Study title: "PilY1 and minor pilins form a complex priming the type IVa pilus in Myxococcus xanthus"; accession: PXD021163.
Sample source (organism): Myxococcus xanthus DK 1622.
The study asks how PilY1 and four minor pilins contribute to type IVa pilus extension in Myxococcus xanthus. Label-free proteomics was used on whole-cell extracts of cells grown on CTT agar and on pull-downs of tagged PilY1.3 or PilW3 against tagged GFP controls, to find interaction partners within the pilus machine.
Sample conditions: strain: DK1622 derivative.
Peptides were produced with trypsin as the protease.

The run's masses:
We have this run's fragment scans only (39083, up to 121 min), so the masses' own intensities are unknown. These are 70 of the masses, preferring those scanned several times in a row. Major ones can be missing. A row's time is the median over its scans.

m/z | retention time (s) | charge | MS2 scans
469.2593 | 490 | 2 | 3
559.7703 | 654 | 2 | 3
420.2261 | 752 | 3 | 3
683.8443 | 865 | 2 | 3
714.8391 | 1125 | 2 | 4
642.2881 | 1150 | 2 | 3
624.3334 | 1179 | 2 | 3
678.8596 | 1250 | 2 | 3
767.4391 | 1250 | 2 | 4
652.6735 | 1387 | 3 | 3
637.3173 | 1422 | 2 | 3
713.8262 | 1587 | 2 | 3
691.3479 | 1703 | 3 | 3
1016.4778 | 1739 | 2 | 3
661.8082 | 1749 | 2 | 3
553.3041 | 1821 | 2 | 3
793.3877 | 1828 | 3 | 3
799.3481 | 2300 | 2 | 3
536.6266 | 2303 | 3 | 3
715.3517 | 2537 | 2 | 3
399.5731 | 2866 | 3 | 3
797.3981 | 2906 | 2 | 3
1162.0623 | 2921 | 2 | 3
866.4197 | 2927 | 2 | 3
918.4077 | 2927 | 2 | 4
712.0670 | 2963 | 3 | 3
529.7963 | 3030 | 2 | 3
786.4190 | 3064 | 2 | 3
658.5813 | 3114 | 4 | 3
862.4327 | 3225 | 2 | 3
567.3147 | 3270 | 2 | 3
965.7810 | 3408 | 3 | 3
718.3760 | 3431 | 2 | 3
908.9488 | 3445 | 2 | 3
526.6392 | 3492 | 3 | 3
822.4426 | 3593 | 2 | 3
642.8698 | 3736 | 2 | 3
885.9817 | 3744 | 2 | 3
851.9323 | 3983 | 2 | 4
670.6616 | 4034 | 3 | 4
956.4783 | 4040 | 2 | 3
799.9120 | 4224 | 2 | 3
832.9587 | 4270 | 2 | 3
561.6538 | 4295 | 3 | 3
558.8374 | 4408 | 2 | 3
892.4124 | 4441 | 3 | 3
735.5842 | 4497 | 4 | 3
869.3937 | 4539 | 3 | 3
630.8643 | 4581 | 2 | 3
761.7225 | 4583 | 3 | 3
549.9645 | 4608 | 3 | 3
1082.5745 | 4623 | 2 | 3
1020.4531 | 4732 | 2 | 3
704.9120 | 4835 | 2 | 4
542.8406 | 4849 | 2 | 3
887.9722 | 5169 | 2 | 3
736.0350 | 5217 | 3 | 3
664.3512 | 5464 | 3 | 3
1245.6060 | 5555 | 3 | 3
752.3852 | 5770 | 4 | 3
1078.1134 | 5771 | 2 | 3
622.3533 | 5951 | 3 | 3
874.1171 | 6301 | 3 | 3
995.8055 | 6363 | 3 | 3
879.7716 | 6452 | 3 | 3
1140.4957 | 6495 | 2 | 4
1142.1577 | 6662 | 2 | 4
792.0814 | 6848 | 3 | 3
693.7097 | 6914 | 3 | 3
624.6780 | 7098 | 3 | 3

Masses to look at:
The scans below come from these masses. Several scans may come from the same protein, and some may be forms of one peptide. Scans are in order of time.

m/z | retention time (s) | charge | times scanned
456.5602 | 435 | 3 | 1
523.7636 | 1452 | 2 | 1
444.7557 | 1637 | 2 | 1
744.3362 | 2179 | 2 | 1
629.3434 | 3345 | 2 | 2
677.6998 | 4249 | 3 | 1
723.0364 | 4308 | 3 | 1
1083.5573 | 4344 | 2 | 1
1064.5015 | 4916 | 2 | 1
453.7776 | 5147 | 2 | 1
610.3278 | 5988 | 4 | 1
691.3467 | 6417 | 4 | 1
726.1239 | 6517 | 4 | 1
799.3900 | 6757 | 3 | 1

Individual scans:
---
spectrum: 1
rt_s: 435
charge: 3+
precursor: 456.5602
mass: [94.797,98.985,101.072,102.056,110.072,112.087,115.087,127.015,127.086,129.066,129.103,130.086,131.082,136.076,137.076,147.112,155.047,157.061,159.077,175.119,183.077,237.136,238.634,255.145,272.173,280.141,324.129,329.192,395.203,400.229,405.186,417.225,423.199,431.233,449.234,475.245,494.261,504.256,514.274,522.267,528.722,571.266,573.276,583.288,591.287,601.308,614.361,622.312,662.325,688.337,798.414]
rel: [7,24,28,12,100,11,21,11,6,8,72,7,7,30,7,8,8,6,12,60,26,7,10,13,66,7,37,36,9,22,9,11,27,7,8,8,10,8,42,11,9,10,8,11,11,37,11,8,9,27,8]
First choice: EGHVVSASSNQPR
Match probability: 0.99
Alternative assignments: -
Source protein: PatA-like N-terminal domain-containing protein (MXAN_3211, Q1D7G1)
Ion assignments:
m/z 175.119: y1
m/z 272.173: y2
m/z 400.229: y3
m/z 514.274: y4
m/z 601.308: y5
m/z 688.337: y6
m/z 324.129: b3
m/z 423.199: b4
m/z 522.267: b5
m/z 255.145: y2-NH3
m/z 405.186: b4-H2O
m/z 504.256: b5-H2O
m/z 591.287: b6-H2O
m/z 662.325: b7-H2O
m/z 102.056: a1
m/z 159.077: a2
m/z 395.203: a4
m/z 237.136: int(HV)
m/z 101.072: imm. Q
m/z 110.072: imm. H
m/z 112.087: imm. R-NH3

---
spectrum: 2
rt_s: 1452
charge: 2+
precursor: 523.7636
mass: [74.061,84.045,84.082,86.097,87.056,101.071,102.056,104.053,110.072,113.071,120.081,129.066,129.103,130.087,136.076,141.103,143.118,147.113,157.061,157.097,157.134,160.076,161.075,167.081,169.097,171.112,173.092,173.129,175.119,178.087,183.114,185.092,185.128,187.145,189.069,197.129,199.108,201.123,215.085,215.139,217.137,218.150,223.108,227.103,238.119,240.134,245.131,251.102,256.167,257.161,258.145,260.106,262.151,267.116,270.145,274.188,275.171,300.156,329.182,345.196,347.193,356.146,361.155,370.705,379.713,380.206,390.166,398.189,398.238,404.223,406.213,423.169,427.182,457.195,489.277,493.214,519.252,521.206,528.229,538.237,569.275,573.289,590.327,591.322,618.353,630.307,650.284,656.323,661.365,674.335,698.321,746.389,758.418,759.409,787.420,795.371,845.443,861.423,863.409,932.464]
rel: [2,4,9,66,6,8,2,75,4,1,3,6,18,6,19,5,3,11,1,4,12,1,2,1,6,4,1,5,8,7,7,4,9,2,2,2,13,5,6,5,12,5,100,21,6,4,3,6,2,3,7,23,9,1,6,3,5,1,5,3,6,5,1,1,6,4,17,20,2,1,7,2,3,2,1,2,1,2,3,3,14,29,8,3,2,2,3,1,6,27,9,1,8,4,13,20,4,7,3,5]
First choice: AGMITPEEAK
Match probability: 0.99
Alternative assignments: -
Source protein: Serine/threonine protein phosphatase, 2C family (MXAN_5349, Q1D1H4)
Ion assignments:
m/z 147.113: y1
m/z 218.150: y2
m/z 347.193: y3
m/z 573.289: y5
m/z 674.335: y6
m/z 787.420: y7
m/z 129.066: b2
m/z 260.106: b3
m/z 129.103: y1-H2O
m/z 130.087: y1-NH3
m/z 201.123: y2-NH3
m/z 329.182: y3-H2O
m/z 656.323: y6-H2O
m/z 101.071: a2
m/z 356.146: int(PEE)
m/z 427.182: int(PEEA)
m/z 457.195: int(TPEE)
m/z 74.061: imm. T
m/z 84.045: imm. E-H2O
m/z 84.082: imm. K-NH3
m/z 86.097: imm. L/I
m/z 102.056: imm. E
m/z 104.053: imm. M

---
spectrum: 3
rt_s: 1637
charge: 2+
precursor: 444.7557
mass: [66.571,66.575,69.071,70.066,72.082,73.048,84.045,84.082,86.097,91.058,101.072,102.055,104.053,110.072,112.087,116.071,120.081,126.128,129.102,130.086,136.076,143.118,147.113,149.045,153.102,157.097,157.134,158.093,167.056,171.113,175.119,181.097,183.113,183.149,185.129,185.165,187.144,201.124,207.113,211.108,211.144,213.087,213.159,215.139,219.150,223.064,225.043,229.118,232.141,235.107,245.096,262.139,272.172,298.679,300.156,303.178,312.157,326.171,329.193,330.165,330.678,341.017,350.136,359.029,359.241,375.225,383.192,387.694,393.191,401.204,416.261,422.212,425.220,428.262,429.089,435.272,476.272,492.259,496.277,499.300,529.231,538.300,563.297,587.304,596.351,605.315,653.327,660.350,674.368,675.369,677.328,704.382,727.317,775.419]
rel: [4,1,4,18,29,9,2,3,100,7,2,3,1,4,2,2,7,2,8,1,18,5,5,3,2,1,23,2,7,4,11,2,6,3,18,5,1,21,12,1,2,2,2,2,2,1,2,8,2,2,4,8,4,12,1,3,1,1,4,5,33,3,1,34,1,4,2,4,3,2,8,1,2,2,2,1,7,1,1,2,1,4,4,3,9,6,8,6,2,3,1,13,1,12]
First choice: IAVETIDK
Match probability: 0.99
Alternative assignments: -
Source protein: Serine/threonine protein phosphatase, 2C family (MXAN_5349, Q1D1H4)
Ion assignments:
m/z 147.113: y1
m/z 262.139: y2
m/z 375.225: y3
m/z 476.272: y4
m/z 605.315: y5
m/z 704.382: y6
m/z 775.419: y7
m/z 185.129: b2
m/z 129.102: y1-H2O
m/z 130.086: y1-NH3
m/z 587.304: y5-H2O
m/z 496.277: b5-H2O
m/z 157.134: a2
m/z 300.156: int(AVE)
m/z 312.157: int(VET-H2O)
m/z 330.165: int(VET)
m/z 401.204: int(AVET)
m/z 72.082: imm. V
m/z 84.045: imm. E-H2O
m/z 84.082: imm. K-NH3
m/z 86.097: imm. L/I
m/z 102.055: imm. E

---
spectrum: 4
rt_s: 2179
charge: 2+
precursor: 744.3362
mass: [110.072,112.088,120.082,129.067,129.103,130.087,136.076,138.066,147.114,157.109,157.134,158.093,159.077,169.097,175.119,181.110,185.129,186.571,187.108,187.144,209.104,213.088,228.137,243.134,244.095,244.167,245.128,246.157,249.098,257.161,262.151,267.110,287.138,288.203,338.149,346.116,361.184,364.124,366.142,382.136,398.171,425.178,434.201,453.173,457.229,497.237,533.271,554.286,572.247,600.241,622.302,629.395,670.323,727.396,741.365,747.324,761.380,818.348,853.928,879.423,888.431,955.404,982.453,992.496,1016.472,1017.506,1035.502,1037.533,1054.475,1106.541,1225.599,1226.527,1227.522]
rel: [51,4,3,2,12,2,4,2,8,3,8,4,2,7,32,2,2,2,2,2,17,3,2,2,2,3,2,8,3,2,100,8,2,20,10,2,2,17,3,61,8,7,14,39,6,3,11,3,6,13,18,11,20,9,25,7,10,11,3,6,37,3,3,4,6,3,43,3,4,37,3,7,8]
First choice: DEHAFFAHVGDSR
Match probability: 0.99
Alternative assignments: -
Source protein: Serine/threonine protein phosphatase, 2C family (MXAN_5349, Q1D1H4)
Ion assignments:
m/z 175.119: y1
m/z 262.151: y2
m/z 434.201: y4
m/z 533.271: y5
m/z 670.323: y6
m/z 741.365: y7
m/z 888.431: y8
m/z 1035.502: y9
m/z 1106.541: y10
m/z 622.302: y11^2+
m/z 382.136: b3
m/z 453.173: b4
m/z 600.241: b5
m/z 818.348: b7
m/z 955.404: b8
m/z 1054.475: b9
m/z 1226.527: b11
m/z 157.109: y1-H2O
m/z 158.093: y1-NH3
m/z 245.128: y2-NH3
m/z 1225.599: y11-H2O
m/z 364.124: b3-H2O
m/z 425.178: a4
m/z 572.247: a5
m/z 181.110: int(HA-CO)
m/z 209.104: int(HA)
m/z 249.098: int(EH-H2O)
m/z 267.110: int(EH)
m/z 338.149: int(EHA)
m/z 110.072: imm. H
m/z 112.088: imm. R-NH3
m/z 120.082: imm. F
m/z 1227.522: b11 isotope

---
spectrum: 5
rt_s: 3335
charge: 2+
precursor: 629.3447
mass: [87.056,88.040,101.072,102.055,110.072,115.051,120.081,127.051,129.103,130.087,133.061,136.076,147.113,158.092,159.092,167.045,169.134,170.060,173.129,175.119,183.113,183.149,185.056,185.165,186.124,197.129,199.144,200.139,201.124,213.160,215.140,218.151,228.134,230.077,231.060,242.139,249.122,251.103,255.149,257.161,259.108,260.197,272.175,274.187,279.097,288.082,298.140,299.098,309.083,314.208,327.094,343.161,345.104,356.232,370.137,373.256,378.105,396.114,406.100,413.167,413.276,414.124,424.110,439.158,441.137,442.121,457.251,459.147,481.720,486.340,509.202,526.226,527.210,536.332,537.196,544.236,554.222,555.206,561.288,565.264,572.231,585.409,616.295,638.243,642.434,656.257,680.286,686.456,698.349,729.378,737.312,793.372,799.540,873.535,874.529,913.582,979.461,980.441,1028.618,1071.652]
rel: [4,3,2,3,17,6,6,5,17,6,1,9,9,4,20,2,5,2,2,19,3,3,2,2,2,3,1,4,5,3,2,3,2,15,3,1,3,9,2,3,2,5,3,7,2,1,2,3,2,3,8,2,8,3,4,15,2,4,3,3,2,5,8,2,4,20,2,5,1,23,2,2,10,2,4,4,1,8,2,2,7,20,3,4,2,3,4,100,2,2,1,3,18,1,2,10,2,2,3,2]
First choice: GGDDNITVIVVR
Match probability: 0.99
Alternative assignments: -
Source protein: Serine/threonine protein phosphatase, 2C family (MXAN_5349, Q1D1H4)
Ion assignments:
m/z 175.119: y1
m/z 274.187: y2
m/z 373.256: y3
m/z 486.340: y4
m/z 585.409: y5
m/z 686.456: y6
m/z 799.540: y7
m/z 913.582: y8
m/z 1028.618: y9
m/z 115.051: b2
m/z 230.077: b3
m/z 345.104: b4
m/z 459.147: b5
m/z 572.231: b6
m/z 158.092: y1-NH3
m/z 257.161: y2-NH3
m/z 356.232: y3-NH3
m/z 327.094: b4-H2O
m/z 441.137: b5-H2O
m/z 442.121: b5-NH3
m/z 554.222: b6-H2O
m/z 555.206: b6-NH3
m/z 656.257: b7-NH3
m/z 87.056: a2
m/z 544.236: a6
m/z 173.129: int(TV-CO)
m/z 183.113: int(TV-H2O)
m/z 185.165: int(VI-CO)
m/z 197.129: int(IT-H2O)
m/z 199.144: int(VV)
m/z 200.139: int(NI-CO)
m/z 201.124: int(TV)
m/z 213.160: int(VI)
m/z 215.140: int(IT)
m/z 228.134: int(NI)
m/z 231.060: int(DD)
m/z 288.082: int(GDD)
m/z 314.208: int(ITV)
m/z 343.161: int(DNI)
m/z 413.276: int(TVIV)
m/z 88.040: imm. D

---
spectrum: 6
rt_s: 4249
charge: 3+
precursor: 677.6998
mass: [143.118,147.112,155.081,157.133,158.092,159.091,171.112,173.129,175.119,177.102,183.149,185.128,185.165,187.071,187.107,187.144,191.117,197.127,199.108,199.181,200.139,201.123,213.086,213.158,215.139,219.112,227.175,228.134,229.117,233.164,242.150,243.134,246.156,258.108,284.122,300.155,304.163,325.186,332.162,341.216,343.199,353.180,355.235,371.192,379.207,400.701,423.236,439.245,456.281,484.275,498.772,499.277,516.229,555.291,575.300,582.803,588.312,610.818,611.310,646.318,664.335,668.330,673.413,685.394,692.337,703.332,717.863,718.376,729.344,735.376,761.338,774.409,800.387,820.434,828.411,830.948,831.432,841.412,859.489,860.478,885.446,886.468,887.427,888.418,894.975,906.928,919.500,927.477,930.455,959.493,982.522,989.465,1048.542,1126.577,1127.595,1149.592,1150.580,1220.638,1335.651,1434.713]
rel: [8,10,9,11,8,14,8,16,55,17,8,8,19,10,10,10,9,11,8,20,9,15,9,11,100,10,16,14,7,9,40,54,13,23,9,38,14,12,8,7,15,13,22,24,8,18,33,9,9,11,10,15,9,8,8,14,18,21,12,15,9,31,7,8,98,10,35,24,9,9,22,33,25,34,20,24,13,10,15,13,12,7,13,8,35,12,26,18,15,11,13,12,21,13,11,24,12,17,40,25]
First choice: IEGALLVDATEVKPGDTFR
Match probability: 0.99
Alternative assignments: -
Source protein: Membrane protein (MXAN_0289, Q1DFK4)
Ion assignments:
m/z 175.119: y1
m/z 423.236: y3
m/z 692.337: y6
m/z 820.434: y7
m/z 919.500: y8
m/z 1048.542: y9
m/z 1149.592: y10
m/z 575.300: y10^2+
m/z 1220.638: y11
m/z 610.818: y11^2+
m/z 1335.651: y12
m/z 668.330: y12^2+
m/z 1434.713: y13
m/z 717.863: y13^2+
m/z 774.409: y14^2+
m/z 830.948: y15^2+
m/z 894.975: y17^2+
m/z 959.493: y18^2+
m/z 243.134: b2
m/z 300.155: b3
m/z 371.192: b4
m/z 484.275: b5
m/z 158.092: y1-NH3
m/z 886.468: y17-NH3^2+
m/z 353.180: b4-H2O
m/z 215.139: a2
m/z 343.199: a4
m/z 456.281: a5
m/z 155.081: int(PG)
m/z 157.133: int(AL-CO)
m/z 185.128: int(AL)
m/z 185.165: int(LV-CO)
m/z 187.071: int(EG)
m/z 199.181: int(LL-CO)
m/z 201.123: int(EV-CO)
m/z 213.158: int(LV)
m/z 227.175: int(LL)
m/z 229.117: int(EV)
m/z 242.150: int(GAL)
m/z 258.108: int(EGA)
m/z 355.235: int(GALL)

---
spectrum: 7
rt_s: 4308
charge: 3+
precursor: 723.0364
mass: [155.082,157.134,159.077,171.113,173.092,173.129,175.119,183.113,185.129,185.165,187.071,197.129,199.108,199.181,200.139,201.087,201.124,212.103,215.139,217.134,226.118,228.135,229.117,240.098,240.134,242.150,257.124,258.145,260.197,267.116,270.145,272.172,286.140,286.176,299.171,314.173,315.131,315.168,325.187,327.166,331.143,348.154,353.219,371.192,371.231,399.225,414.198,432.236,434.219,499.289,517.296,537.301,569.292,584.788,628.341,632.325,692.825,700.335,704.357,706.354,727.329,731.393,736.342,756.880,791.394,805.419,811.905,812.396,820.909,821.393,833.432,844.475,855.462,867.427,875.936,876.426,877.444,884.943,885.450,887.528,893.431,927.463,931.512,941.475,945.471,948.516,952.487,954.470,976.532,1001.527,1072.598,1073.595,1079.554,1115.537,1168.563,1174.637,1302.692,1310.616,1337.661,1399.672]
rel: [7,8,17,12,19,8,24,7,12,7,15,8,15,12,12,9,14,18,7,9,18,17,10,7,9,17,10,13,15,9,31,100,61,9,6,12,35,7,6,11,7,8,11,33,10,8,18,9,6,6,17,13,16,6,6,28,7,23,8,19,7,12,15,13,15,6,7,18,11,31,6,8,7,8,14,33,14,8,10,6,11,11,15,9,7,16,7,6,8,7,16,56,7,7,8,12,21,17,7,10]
First choice: GDLIQQISEDHSLVN[Deamidated]EQIK
Match probability: 0.99
Alternative assignments: -
Source protein: Serine/threonine protein phosphatase, 2C family (MXAN_5349, Q1D1H4)
Ion assignments:
m/z 260.197: y2
m/z 517.296: y4
m/z 632.325: y5
m/z 731.393: y6
m/z 844.475: y7
m/z 931.512: y8
m/z 1399.672: y12
m/z 700.335: y12^2+
m/z 756.880: y13^2+
m/z 820.909: y14^2+
m/z 884.943: y15^2+
m/z 941.475: y16^2+
m/z 286.140: b3
m/z 399.225: b4
m/z 855.462: b8
m/z 371.231: y3-NH3
m/z 499.289: y4-H2O
m/z 811.905: y14-H2O^2+
m/z 812.396: y14-NH3^2+
m/z 875.936: y15-H2O^2+
m/z 876.426: y15-NH3^2+
m/z 258.145: a3
m/z 371.192: int(EQI)
m/z 885.450: y15^2+ isotope

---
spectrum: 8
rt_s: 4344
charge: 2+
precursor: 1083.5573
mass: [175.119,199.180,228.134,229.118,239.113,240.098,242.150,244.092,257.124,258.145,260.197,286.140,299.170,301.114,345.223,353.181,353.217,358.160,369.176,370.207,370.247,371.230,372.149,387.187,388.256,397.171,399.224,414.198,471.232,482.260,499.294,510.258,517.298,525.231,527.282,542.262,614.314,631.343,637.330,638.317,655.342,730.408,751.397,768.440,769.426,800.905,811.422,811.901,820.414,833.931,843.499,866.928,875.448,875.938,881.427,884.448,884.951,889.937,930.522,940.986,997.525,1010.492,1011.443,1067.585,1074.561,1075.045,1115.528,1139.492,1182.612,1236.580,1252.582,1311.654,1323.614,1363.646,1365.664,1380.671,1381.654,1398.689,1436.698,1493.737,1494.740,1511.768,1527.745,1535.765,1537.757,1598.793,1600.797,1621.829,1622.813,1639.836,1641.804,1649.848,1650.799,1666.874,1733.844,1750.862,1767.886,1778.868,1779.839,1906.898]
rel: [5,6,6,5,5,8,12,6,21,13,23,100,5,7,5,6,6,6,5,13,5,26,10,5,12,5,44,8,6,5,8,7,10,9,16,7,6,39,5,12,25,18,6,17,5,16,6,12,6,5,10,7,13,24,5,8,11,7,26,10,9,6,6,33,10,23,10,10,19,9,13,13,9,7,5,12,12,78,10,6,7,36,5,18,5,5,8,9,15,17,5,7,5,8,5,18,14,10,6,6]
Compared with scan 7, the neutral mass is about 0.99 Da lighter. The peaks in common include that scan's b3, b4, y2 and y4. Shifted by that mass: that scan's y5 to 631.343, y6 to 730.408, y7 to 843.499, y8 to 930.522, y12 to 1398.689.
First choice: GDLIQQISEDHSLVNEQIK
Match probability: 0.99
Alternative assignments: -
Source protein: Serine/threonine protein phosphatase, 2C family (MXAN_5349, Q1D1H4)
Ion assignments:
m/z 260.197: y2
m/z 388.256: y3
m/z 517.298: y4
m/z 631.343: y5
m/z 730.408: y6
m/z 843.499: y7
m/z 930.522: y8
m/z 1067.585: y9
m/z 1182.612: y10
m/z 1311.654: y11
m/z 1398.689: y12
m/z 1511.768: y13
m/z 1639.836: y14
m/z 820.414: y14^2+
m/z 1767.886: y15
m/z 884.448: y15^2+
m/z 940.986: y16^2+
m/z 997.525: y17^2+
m/z 286.140: b3
m/z 399.224: b4
m/z 527.282: b5
m/z 655.342: b6
m/z 1236.580: b11
m/z 1323.614: b12
m/z 1436.698: b13
m/z 1535.765: b14
m/z 1778.868: b16
m/z 889.937: b16^2+
m/z 1906.898: b17
m/z 1010.492: b18^2+
m/z 370.247: y3-H2O
m/z 371.230: y3-NH3
m/z 499.294: y4-H2O
m/z 614.314: y5-NH3
m/z 1380.671: y12-H2O
m/z 1381.654: y12-NH3
m/z 1494.740: y13-NH3
m/z 1621.829: y14-H2O
m/z 1622.813: y14-NH3
m/z 811.422: y14-H2O^2+
m/z 811.901: y14-NH3^2+
m/z 1750.862: y15-NH3
m/z 875.448: y15-H2O^2+
m/z 875.938: y15-NH3^2+
m/z 510.258: b5-NH3
m/z 637.330: b6-H2O
m/z 638.317: b6-NH3
m/z 751.397: b7-NH3
m/z 881.427: b16-NH3^2+
m/z 258.145: a3
m/z 1074.561: parent-H2O^2+
m/z 1075.045: parent-NH3^2+
m/z 229.118: int(DL)
m/z 242.150: int(IQ)
m/z 244.092: int(NE)
m/z 257.124: int(QQ)
m/z 370.207: int(IQQ)
m/z 372.149: int(NEQ)
m/z 884.951: y15^2+ isotope

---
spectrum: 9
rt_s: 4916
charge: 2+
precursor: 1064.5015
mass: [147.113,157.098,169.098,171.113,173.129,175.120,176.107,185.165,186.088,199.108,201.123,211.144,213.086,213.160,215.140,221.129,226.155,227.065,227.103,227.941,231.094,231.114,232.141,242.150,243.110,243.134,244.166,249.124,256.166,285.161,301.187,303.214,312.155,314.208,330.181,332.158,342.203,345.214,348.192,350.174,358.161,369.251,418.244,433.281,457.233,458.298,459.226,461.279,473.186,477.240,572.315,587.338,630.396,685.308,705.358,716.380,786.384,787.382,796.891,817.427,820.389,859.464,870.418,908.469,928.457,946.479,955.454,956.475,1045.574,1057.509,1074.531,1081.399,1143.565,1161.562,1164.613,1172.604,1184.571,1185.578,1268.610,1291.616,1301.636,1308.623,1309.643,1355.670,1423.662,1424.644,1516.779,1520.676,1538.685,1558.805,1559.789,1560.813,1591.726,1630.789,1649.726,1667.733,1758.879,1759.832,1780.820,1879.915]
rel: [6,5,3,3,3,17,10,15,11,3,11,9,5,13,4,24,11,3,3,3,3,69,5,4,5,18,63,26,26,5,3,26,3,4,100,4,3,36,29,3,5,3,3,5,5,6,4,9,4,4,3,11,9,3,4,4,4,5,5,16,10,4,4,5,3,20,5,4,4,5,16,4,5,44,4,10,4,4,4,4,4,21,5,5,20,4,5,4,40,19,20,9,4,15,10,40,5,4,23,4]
First choice: no peptide assigned

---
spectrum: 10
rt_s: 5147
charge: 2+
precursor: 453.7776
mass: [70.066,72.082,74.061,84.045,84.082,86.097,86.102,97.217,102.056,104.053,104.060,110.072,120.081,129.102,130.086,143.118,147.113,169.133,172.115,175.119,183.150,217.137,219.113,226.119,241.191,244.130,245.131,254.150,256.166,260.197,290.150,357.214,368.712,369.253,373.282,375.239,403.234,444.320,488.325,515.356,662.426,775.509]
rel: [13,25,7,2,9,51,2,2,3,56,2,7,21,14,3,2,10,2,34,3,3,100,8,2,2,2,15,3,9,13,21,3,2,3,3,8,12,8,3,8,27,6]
First choice: MLFAALLK
Match probability: 0.99
Alternative assignments: -
Source protein: Monooxygenase subunit (MXAN_3122, Q1D7P8)
Ion assignments:
m/z 147.113: y1
m/z 260.197: y2
m/z 373.282: y3
m/z 444.320: y4
m/z 515.356: y5
m/z 662.426: y6
m/z 775.509: y7
m/z 245.131: b2
m/z 129.102: y1-H2O
m/z 130.086: y1-NH3
m/z 217.137: a2
m/z 219.113: int(FA)
m/z 256.166: int(AAL)
m/z 290.150: int(FAA)
m/z 369.253: int(AALL)
m/z 403.234: int(LFAA)
m/z 84.082: imm. K-NH3
m/z 86.097: imm. L/I
m/z 104.053: imm. M
m/z 120.081: imm. F

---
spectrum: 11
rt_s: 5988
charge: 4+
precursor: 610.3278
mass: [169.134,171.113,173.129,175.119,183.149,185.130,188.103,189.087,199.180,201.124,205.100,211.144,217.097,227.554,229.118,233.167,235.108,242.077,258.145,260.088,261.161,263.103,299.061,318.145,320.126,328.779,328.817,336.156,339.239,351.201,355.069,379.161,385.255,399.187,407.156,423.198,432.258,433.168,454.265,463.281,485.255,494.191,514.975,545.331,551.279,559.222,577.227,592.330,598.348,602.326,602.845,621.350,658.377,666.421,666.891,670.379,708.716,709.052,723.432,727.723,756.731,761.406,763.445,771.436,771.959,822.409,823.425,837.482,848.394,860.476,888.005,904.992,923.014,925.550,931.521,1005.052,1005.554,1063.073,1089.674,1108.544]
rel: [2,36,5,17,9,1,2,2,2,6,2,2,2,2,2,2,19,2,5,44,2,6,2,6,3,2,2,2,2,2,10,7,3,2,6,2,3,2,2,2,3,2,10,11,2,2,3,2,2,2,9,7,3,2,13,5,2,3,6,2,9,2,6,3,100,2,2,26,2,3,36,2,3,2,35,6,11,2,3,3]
First choice: GLSGDFSTMPLKDLVVYLGNRR
Match probability: 0.99
Alternative assignments: -
Source protein: PatA-like N-terminal domain-containing protein (MXAN_3211, Q1D7G1)
Ion assignments:
m/z 175.119: y1
m/z 545.331: y9^2+
m/z 602.845: y10^2+
m/z 666.891: y11^2+
m/z 723.432: y12^2+
m/z 771.959: y13^2+
m/z 514.975: y13^3+
m/z 837.482: y14^2+
m/z 888.005: y15^2+
m/z 931.521: y16^2+
m/z 621.350: y16^3+
m/z 1005.052: y17^2+
m/z 670.379: y17^3+
m/z 708.716: y18^3+
m/z 727.723: y19^3+
m/z 756.731: y20^3+
m/z 171.113: b2
m/z 258.145: b3
m/z 485.255: y4-NH3
m/z 598.348: y5-NH3
m/z 761.406: y6-NH3
m/z 860.476: y7-NH3
m/z 658.377: y11-NH3^2+
m/z 763.445: y13-NH3^2+
m/z 923.014: y16-NH3^2+
m/z 173.129: int(LS-CO)
m/z 183.149: int(PL-CO)
m/z 189.087: int(ST)
m/z 201.124: int(LS)
m/z 211.144: int(PL)
m/z 217.097: int(FS-H2O)
m/z 229.118: int(DL)
m/z 235.108: int(FS)
m/z 242.077: int(SGD-H2O)
m/z 260.088: int(SGD)
m/z 263.103: int(DF)
m/z 318.145: int(FST-H2O)
m/z 320.126: int(GDF)
m/z 336.156: int(FST)
m/z 339.239: int(PLK)
m/z 407.156: int(SGDF)
m/z 454.265: int(PLKD)
m/z 666.421: int(PLKDLV)
m/z 709.052: y18^3+ isotope
m/z 1005.554: y17^2+ isotope

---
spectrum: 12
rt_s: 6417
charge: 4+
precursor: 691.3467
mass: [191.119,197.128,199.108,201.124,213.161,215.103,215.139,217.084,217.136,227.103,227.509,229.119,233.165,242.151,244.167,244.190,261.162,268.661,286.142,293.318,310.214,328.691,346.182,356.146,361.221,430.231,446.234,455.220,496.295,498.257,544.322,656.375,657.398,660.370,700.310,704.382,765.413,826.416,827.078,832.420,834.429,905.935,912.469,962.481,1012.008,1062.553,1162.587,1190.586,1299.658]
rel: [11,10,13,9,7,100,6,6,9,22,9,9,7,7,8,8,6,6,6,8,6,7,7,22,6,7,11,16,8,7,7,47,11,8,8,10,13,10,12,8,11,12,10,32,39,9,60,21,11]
First choice: DVAPEEVVLC[Carbamidomethyl]LTHHPDFFPLAAER
Match probability: 0.90
Alternative assignments: -
Source protein: Ser/Thr protein phosphatase family protein (MXAN_6383, Q1CYL6)
Ion assignments:
m/z 446.234: y4
m/z 656.375: y6
m/z 328.691: y6^2+
m/z 1162.587: y10
m/z 1299.658: y11
m/z 905.935: y15^2+
m/z 962.481: y16^2+
m/z 1012.008: y17^2+
m/z 1190.586: y20^2+
m/z 826.416: y21^3+
m/z 215.103: b2
m/z 286.142: b3
m/z 197.128: int(LT-H2O)
m/z 199.108: int(PE-CO)
m/z 201.124: int(EV-CO)
m/z 213.161: int(VL)
m/z 215.139: int(LT)
m/z 227.103: int(PE)
m/z 229.119: int(EV)
m/z 356.146: int(PEE)

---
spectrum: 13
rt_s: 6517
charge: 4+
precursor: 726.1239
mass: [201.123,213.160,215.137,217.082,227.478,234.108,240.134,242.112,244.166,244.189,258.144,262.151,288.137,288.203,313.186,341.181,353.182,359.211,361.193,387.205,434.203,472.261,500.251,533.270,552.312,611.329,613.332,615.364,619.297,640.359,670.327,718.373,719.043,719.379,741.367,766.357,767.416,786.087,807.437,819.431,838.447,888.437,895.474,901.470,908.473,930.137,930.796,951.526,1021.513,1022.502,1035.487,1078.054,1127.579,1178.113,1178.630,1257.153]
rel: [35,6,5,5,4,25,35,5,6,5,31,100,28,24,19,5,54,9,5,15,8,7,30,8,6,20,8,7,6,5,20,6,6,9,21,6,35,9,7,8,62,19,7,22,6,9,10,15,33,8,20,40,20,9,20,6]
Relative to scan 4, the neutral mass is about 1413.81 Da heavier. Recurring here: that scan's y2, y4, y5, y6, y7, y8 and y9.
First choice: LSGMGTTVISLVVRDEHAFFAHVGDSR
Match probability: 0.99
Alternative assignments: -
Source protein: Serine/threonine protein phosphatase, 2C family (MXAN_5349, Q1D1H4)
Ion assignments:
m/z 262.151: y2
m/z 434.203: y4
m/z 533.270: y5
m/z 670.327: y6
m/z 741.367: y7
m/z 888.437: y8
m/z 1035.487: y9
m/z 1021.513: y18^2+
m/z 1078.054: y19^2+
m/z 719.043: y19^3+
m/z 1127.579: y20^2+
m/z 1178.113: y21^2+
m/z 819.431: y22^3+
m/z 1257.153: y23^2+
m/z 838.447: y23^3+
m/z 930.137: y26^3+
m/z 201.123: b2
m/z 258.144: b3
m/z 240.134: b3-H2O
m/z 213.160: int(VI)
m/z 500.251: int(VRDE)
m/z 719.379: y19^3+ isotope

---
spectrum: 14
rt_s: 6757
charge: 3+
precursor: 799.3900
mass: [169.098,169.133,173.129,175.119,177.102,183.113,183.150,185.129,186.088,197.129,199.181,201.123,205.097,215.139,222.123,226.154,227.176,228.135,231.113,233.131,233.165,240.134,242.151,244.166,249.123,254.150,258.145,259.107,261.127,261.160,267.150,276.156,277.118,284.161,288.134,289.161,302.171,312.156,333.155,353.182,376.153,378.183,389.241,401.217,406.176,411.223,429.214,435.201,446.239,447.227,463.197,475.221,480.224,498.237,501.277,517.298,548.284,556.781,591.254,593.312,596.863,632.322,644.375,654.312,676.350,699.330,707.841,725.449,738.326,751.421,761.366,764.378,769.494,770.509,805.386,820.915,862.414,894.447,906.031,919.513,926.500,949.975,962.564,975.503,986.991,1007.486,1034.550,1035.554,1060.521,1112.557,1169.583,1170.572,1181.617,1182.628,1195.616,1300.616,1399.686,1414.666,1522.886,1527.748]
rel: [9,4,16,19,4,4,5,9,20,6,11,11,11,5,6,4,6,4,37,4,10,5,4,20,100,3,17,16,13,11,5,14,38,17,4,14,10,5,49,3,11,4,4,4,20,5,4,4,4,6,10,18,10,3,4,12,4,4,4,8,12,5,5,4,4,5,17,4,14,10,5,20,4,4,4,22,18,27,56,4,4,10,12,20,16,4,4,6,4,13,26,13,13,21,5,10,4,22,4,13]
First choice: EFFGQFLINMGHLTEDQLEK
Match probability: 0.99
Alternative assignments: -
Source protein: PatA-like N-terminal domain-containing protein (MXAN_3211, Q1D7G1)
Ion assignments:
m/z 276.156: y2
m/z 389.241: y3
m/z 517.298: y4
m/z 632.322: y5
m/z 761.366: y6
m/z 862.414: y7
m/z 975.503: y8
m/z 1112.557: y9
m/z 556.781: y9^2+
m/z 1169.583: y10
m/z 1300.616: y11
m/z 1414.666: y12
m/z 707.841: y12^2+
m/z 1527.748: y13
m/z 764.378: y13^2+
m/z 820.915: y14^2+
m/z 894.447: y15^2+
m/z 986.991: y17^2+
m/z 1060.521: y18^2+
m/z 277.118: b2
m/z 258.145: y2-H2O
m/z 699.330: y12-NH3^2+
m/z 949.975: y16-NH3^2+
m/z 259.107: b2-H2O
m/z 406.176: b3-H2O
m/z 463.197: b4-H2O
m/z 591.254: b5-H2O
m/z 738.326: b6-H2O
m/z 249.123: a2
m/z 177.102: int(FG-CO)
m/z 186.088: int(GQ)
m/z 197.129: int(LT-H2O)
m/z 199.181: int(LI-CO)
m/z 205.097: int(FG)
m/z 215.139: int(LT)
m/z 227.176: int(LI)
m/z 228.135: int(IN)
m/z 233.165: int(FL-CO)
m/z 242.151: int(QL)
m/z 261.160: int(FL)
m/z 333.155: int(FGQ)
m/z 446.239: int(GQFL)
m/z 480.224: int(FFGQ)

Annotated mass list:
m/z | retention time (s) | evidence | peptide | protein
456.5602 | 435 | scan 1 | EGHVVSASSNQPR | PatA-like N-terminal domain-containing protein (Q1D7G1)
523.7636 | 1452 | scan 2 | AGMITPEEAK | Serine/threonine protein phosphatase, 2C family (Q1D1H4)
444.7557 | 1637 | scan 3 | IAVETIDK | Serine/threonine protein phosphatase, 2C family (Q1D1H4)
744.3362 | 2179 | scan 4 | DEHAFFAHVGDSR | Serine/threonine protein phosphatase, 2C family (Q1D1H4)
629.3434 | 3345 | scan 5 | GGDDNITVIVVR | Serine/threonine protein phosphatase, 2C family (Q1D1H4)
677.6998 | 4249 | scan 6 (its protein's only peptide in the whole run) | IEGALLVDATEVKPGDTFR | Membrane protein (Q1DFK4) (rests on one peptide)
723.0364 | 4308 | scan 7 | GDLIQQISEDHSLVN[Deamidated]EQIK | Serine/threonine protein phosphatase, 2C family (Q1D1H4)
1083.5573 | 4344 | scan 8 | GDLIQQISEDHSLVNEQIK | Serine/threonine protein phosphatase, 2C family (Q1D1H4)
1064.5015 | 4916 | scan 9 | not assigned | -
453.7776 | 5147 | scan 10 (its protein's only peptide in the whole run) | MLFAALLK | Monooxygenase subunit (Q1D7P8) (rests on one peptide)
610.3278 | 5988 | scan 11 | GLSGDFSTMPLKDLVVYLGNRR | PatA-like N-terminal domain-containing protein (Q1D7G1)
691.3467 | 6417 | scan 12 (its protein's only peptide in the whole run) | DVAPEEVVLC[Carbamidomethyl]LTHHPDFFPLAAER | Ser/Thr protein phosphatase family protein (Q1CYL6) (rests on one peptide)
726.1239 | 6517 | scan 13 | LSGMGTTVISLVVRDEHAFFAHVGDSR | Serine/threonine protein phosphatase, 2C family (Q1D1H4)
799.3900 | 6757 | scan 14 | EFFGQFLINMGHLTEDQLEK | PatA-like N-terminal domain-containing protein (Q1D7G1)

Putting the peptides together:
- Scans 1, 11 and 14: 3 peptides of PatA-like N-terminal domain-containing protein (MXAN_3211, Q1D7G1). These scans cover residues 3-24 and 44-76 of its 384 residues.
- Scans 2, 3, 4, 5, 7, 8 and 13: 6 peptides of Serine/threonine protein phosphatase, 2C family (MXAN_5349, Q1D1H4). These scans cover residues 61-68, 117-143, 149-177 and 251-262 of its 265 residues.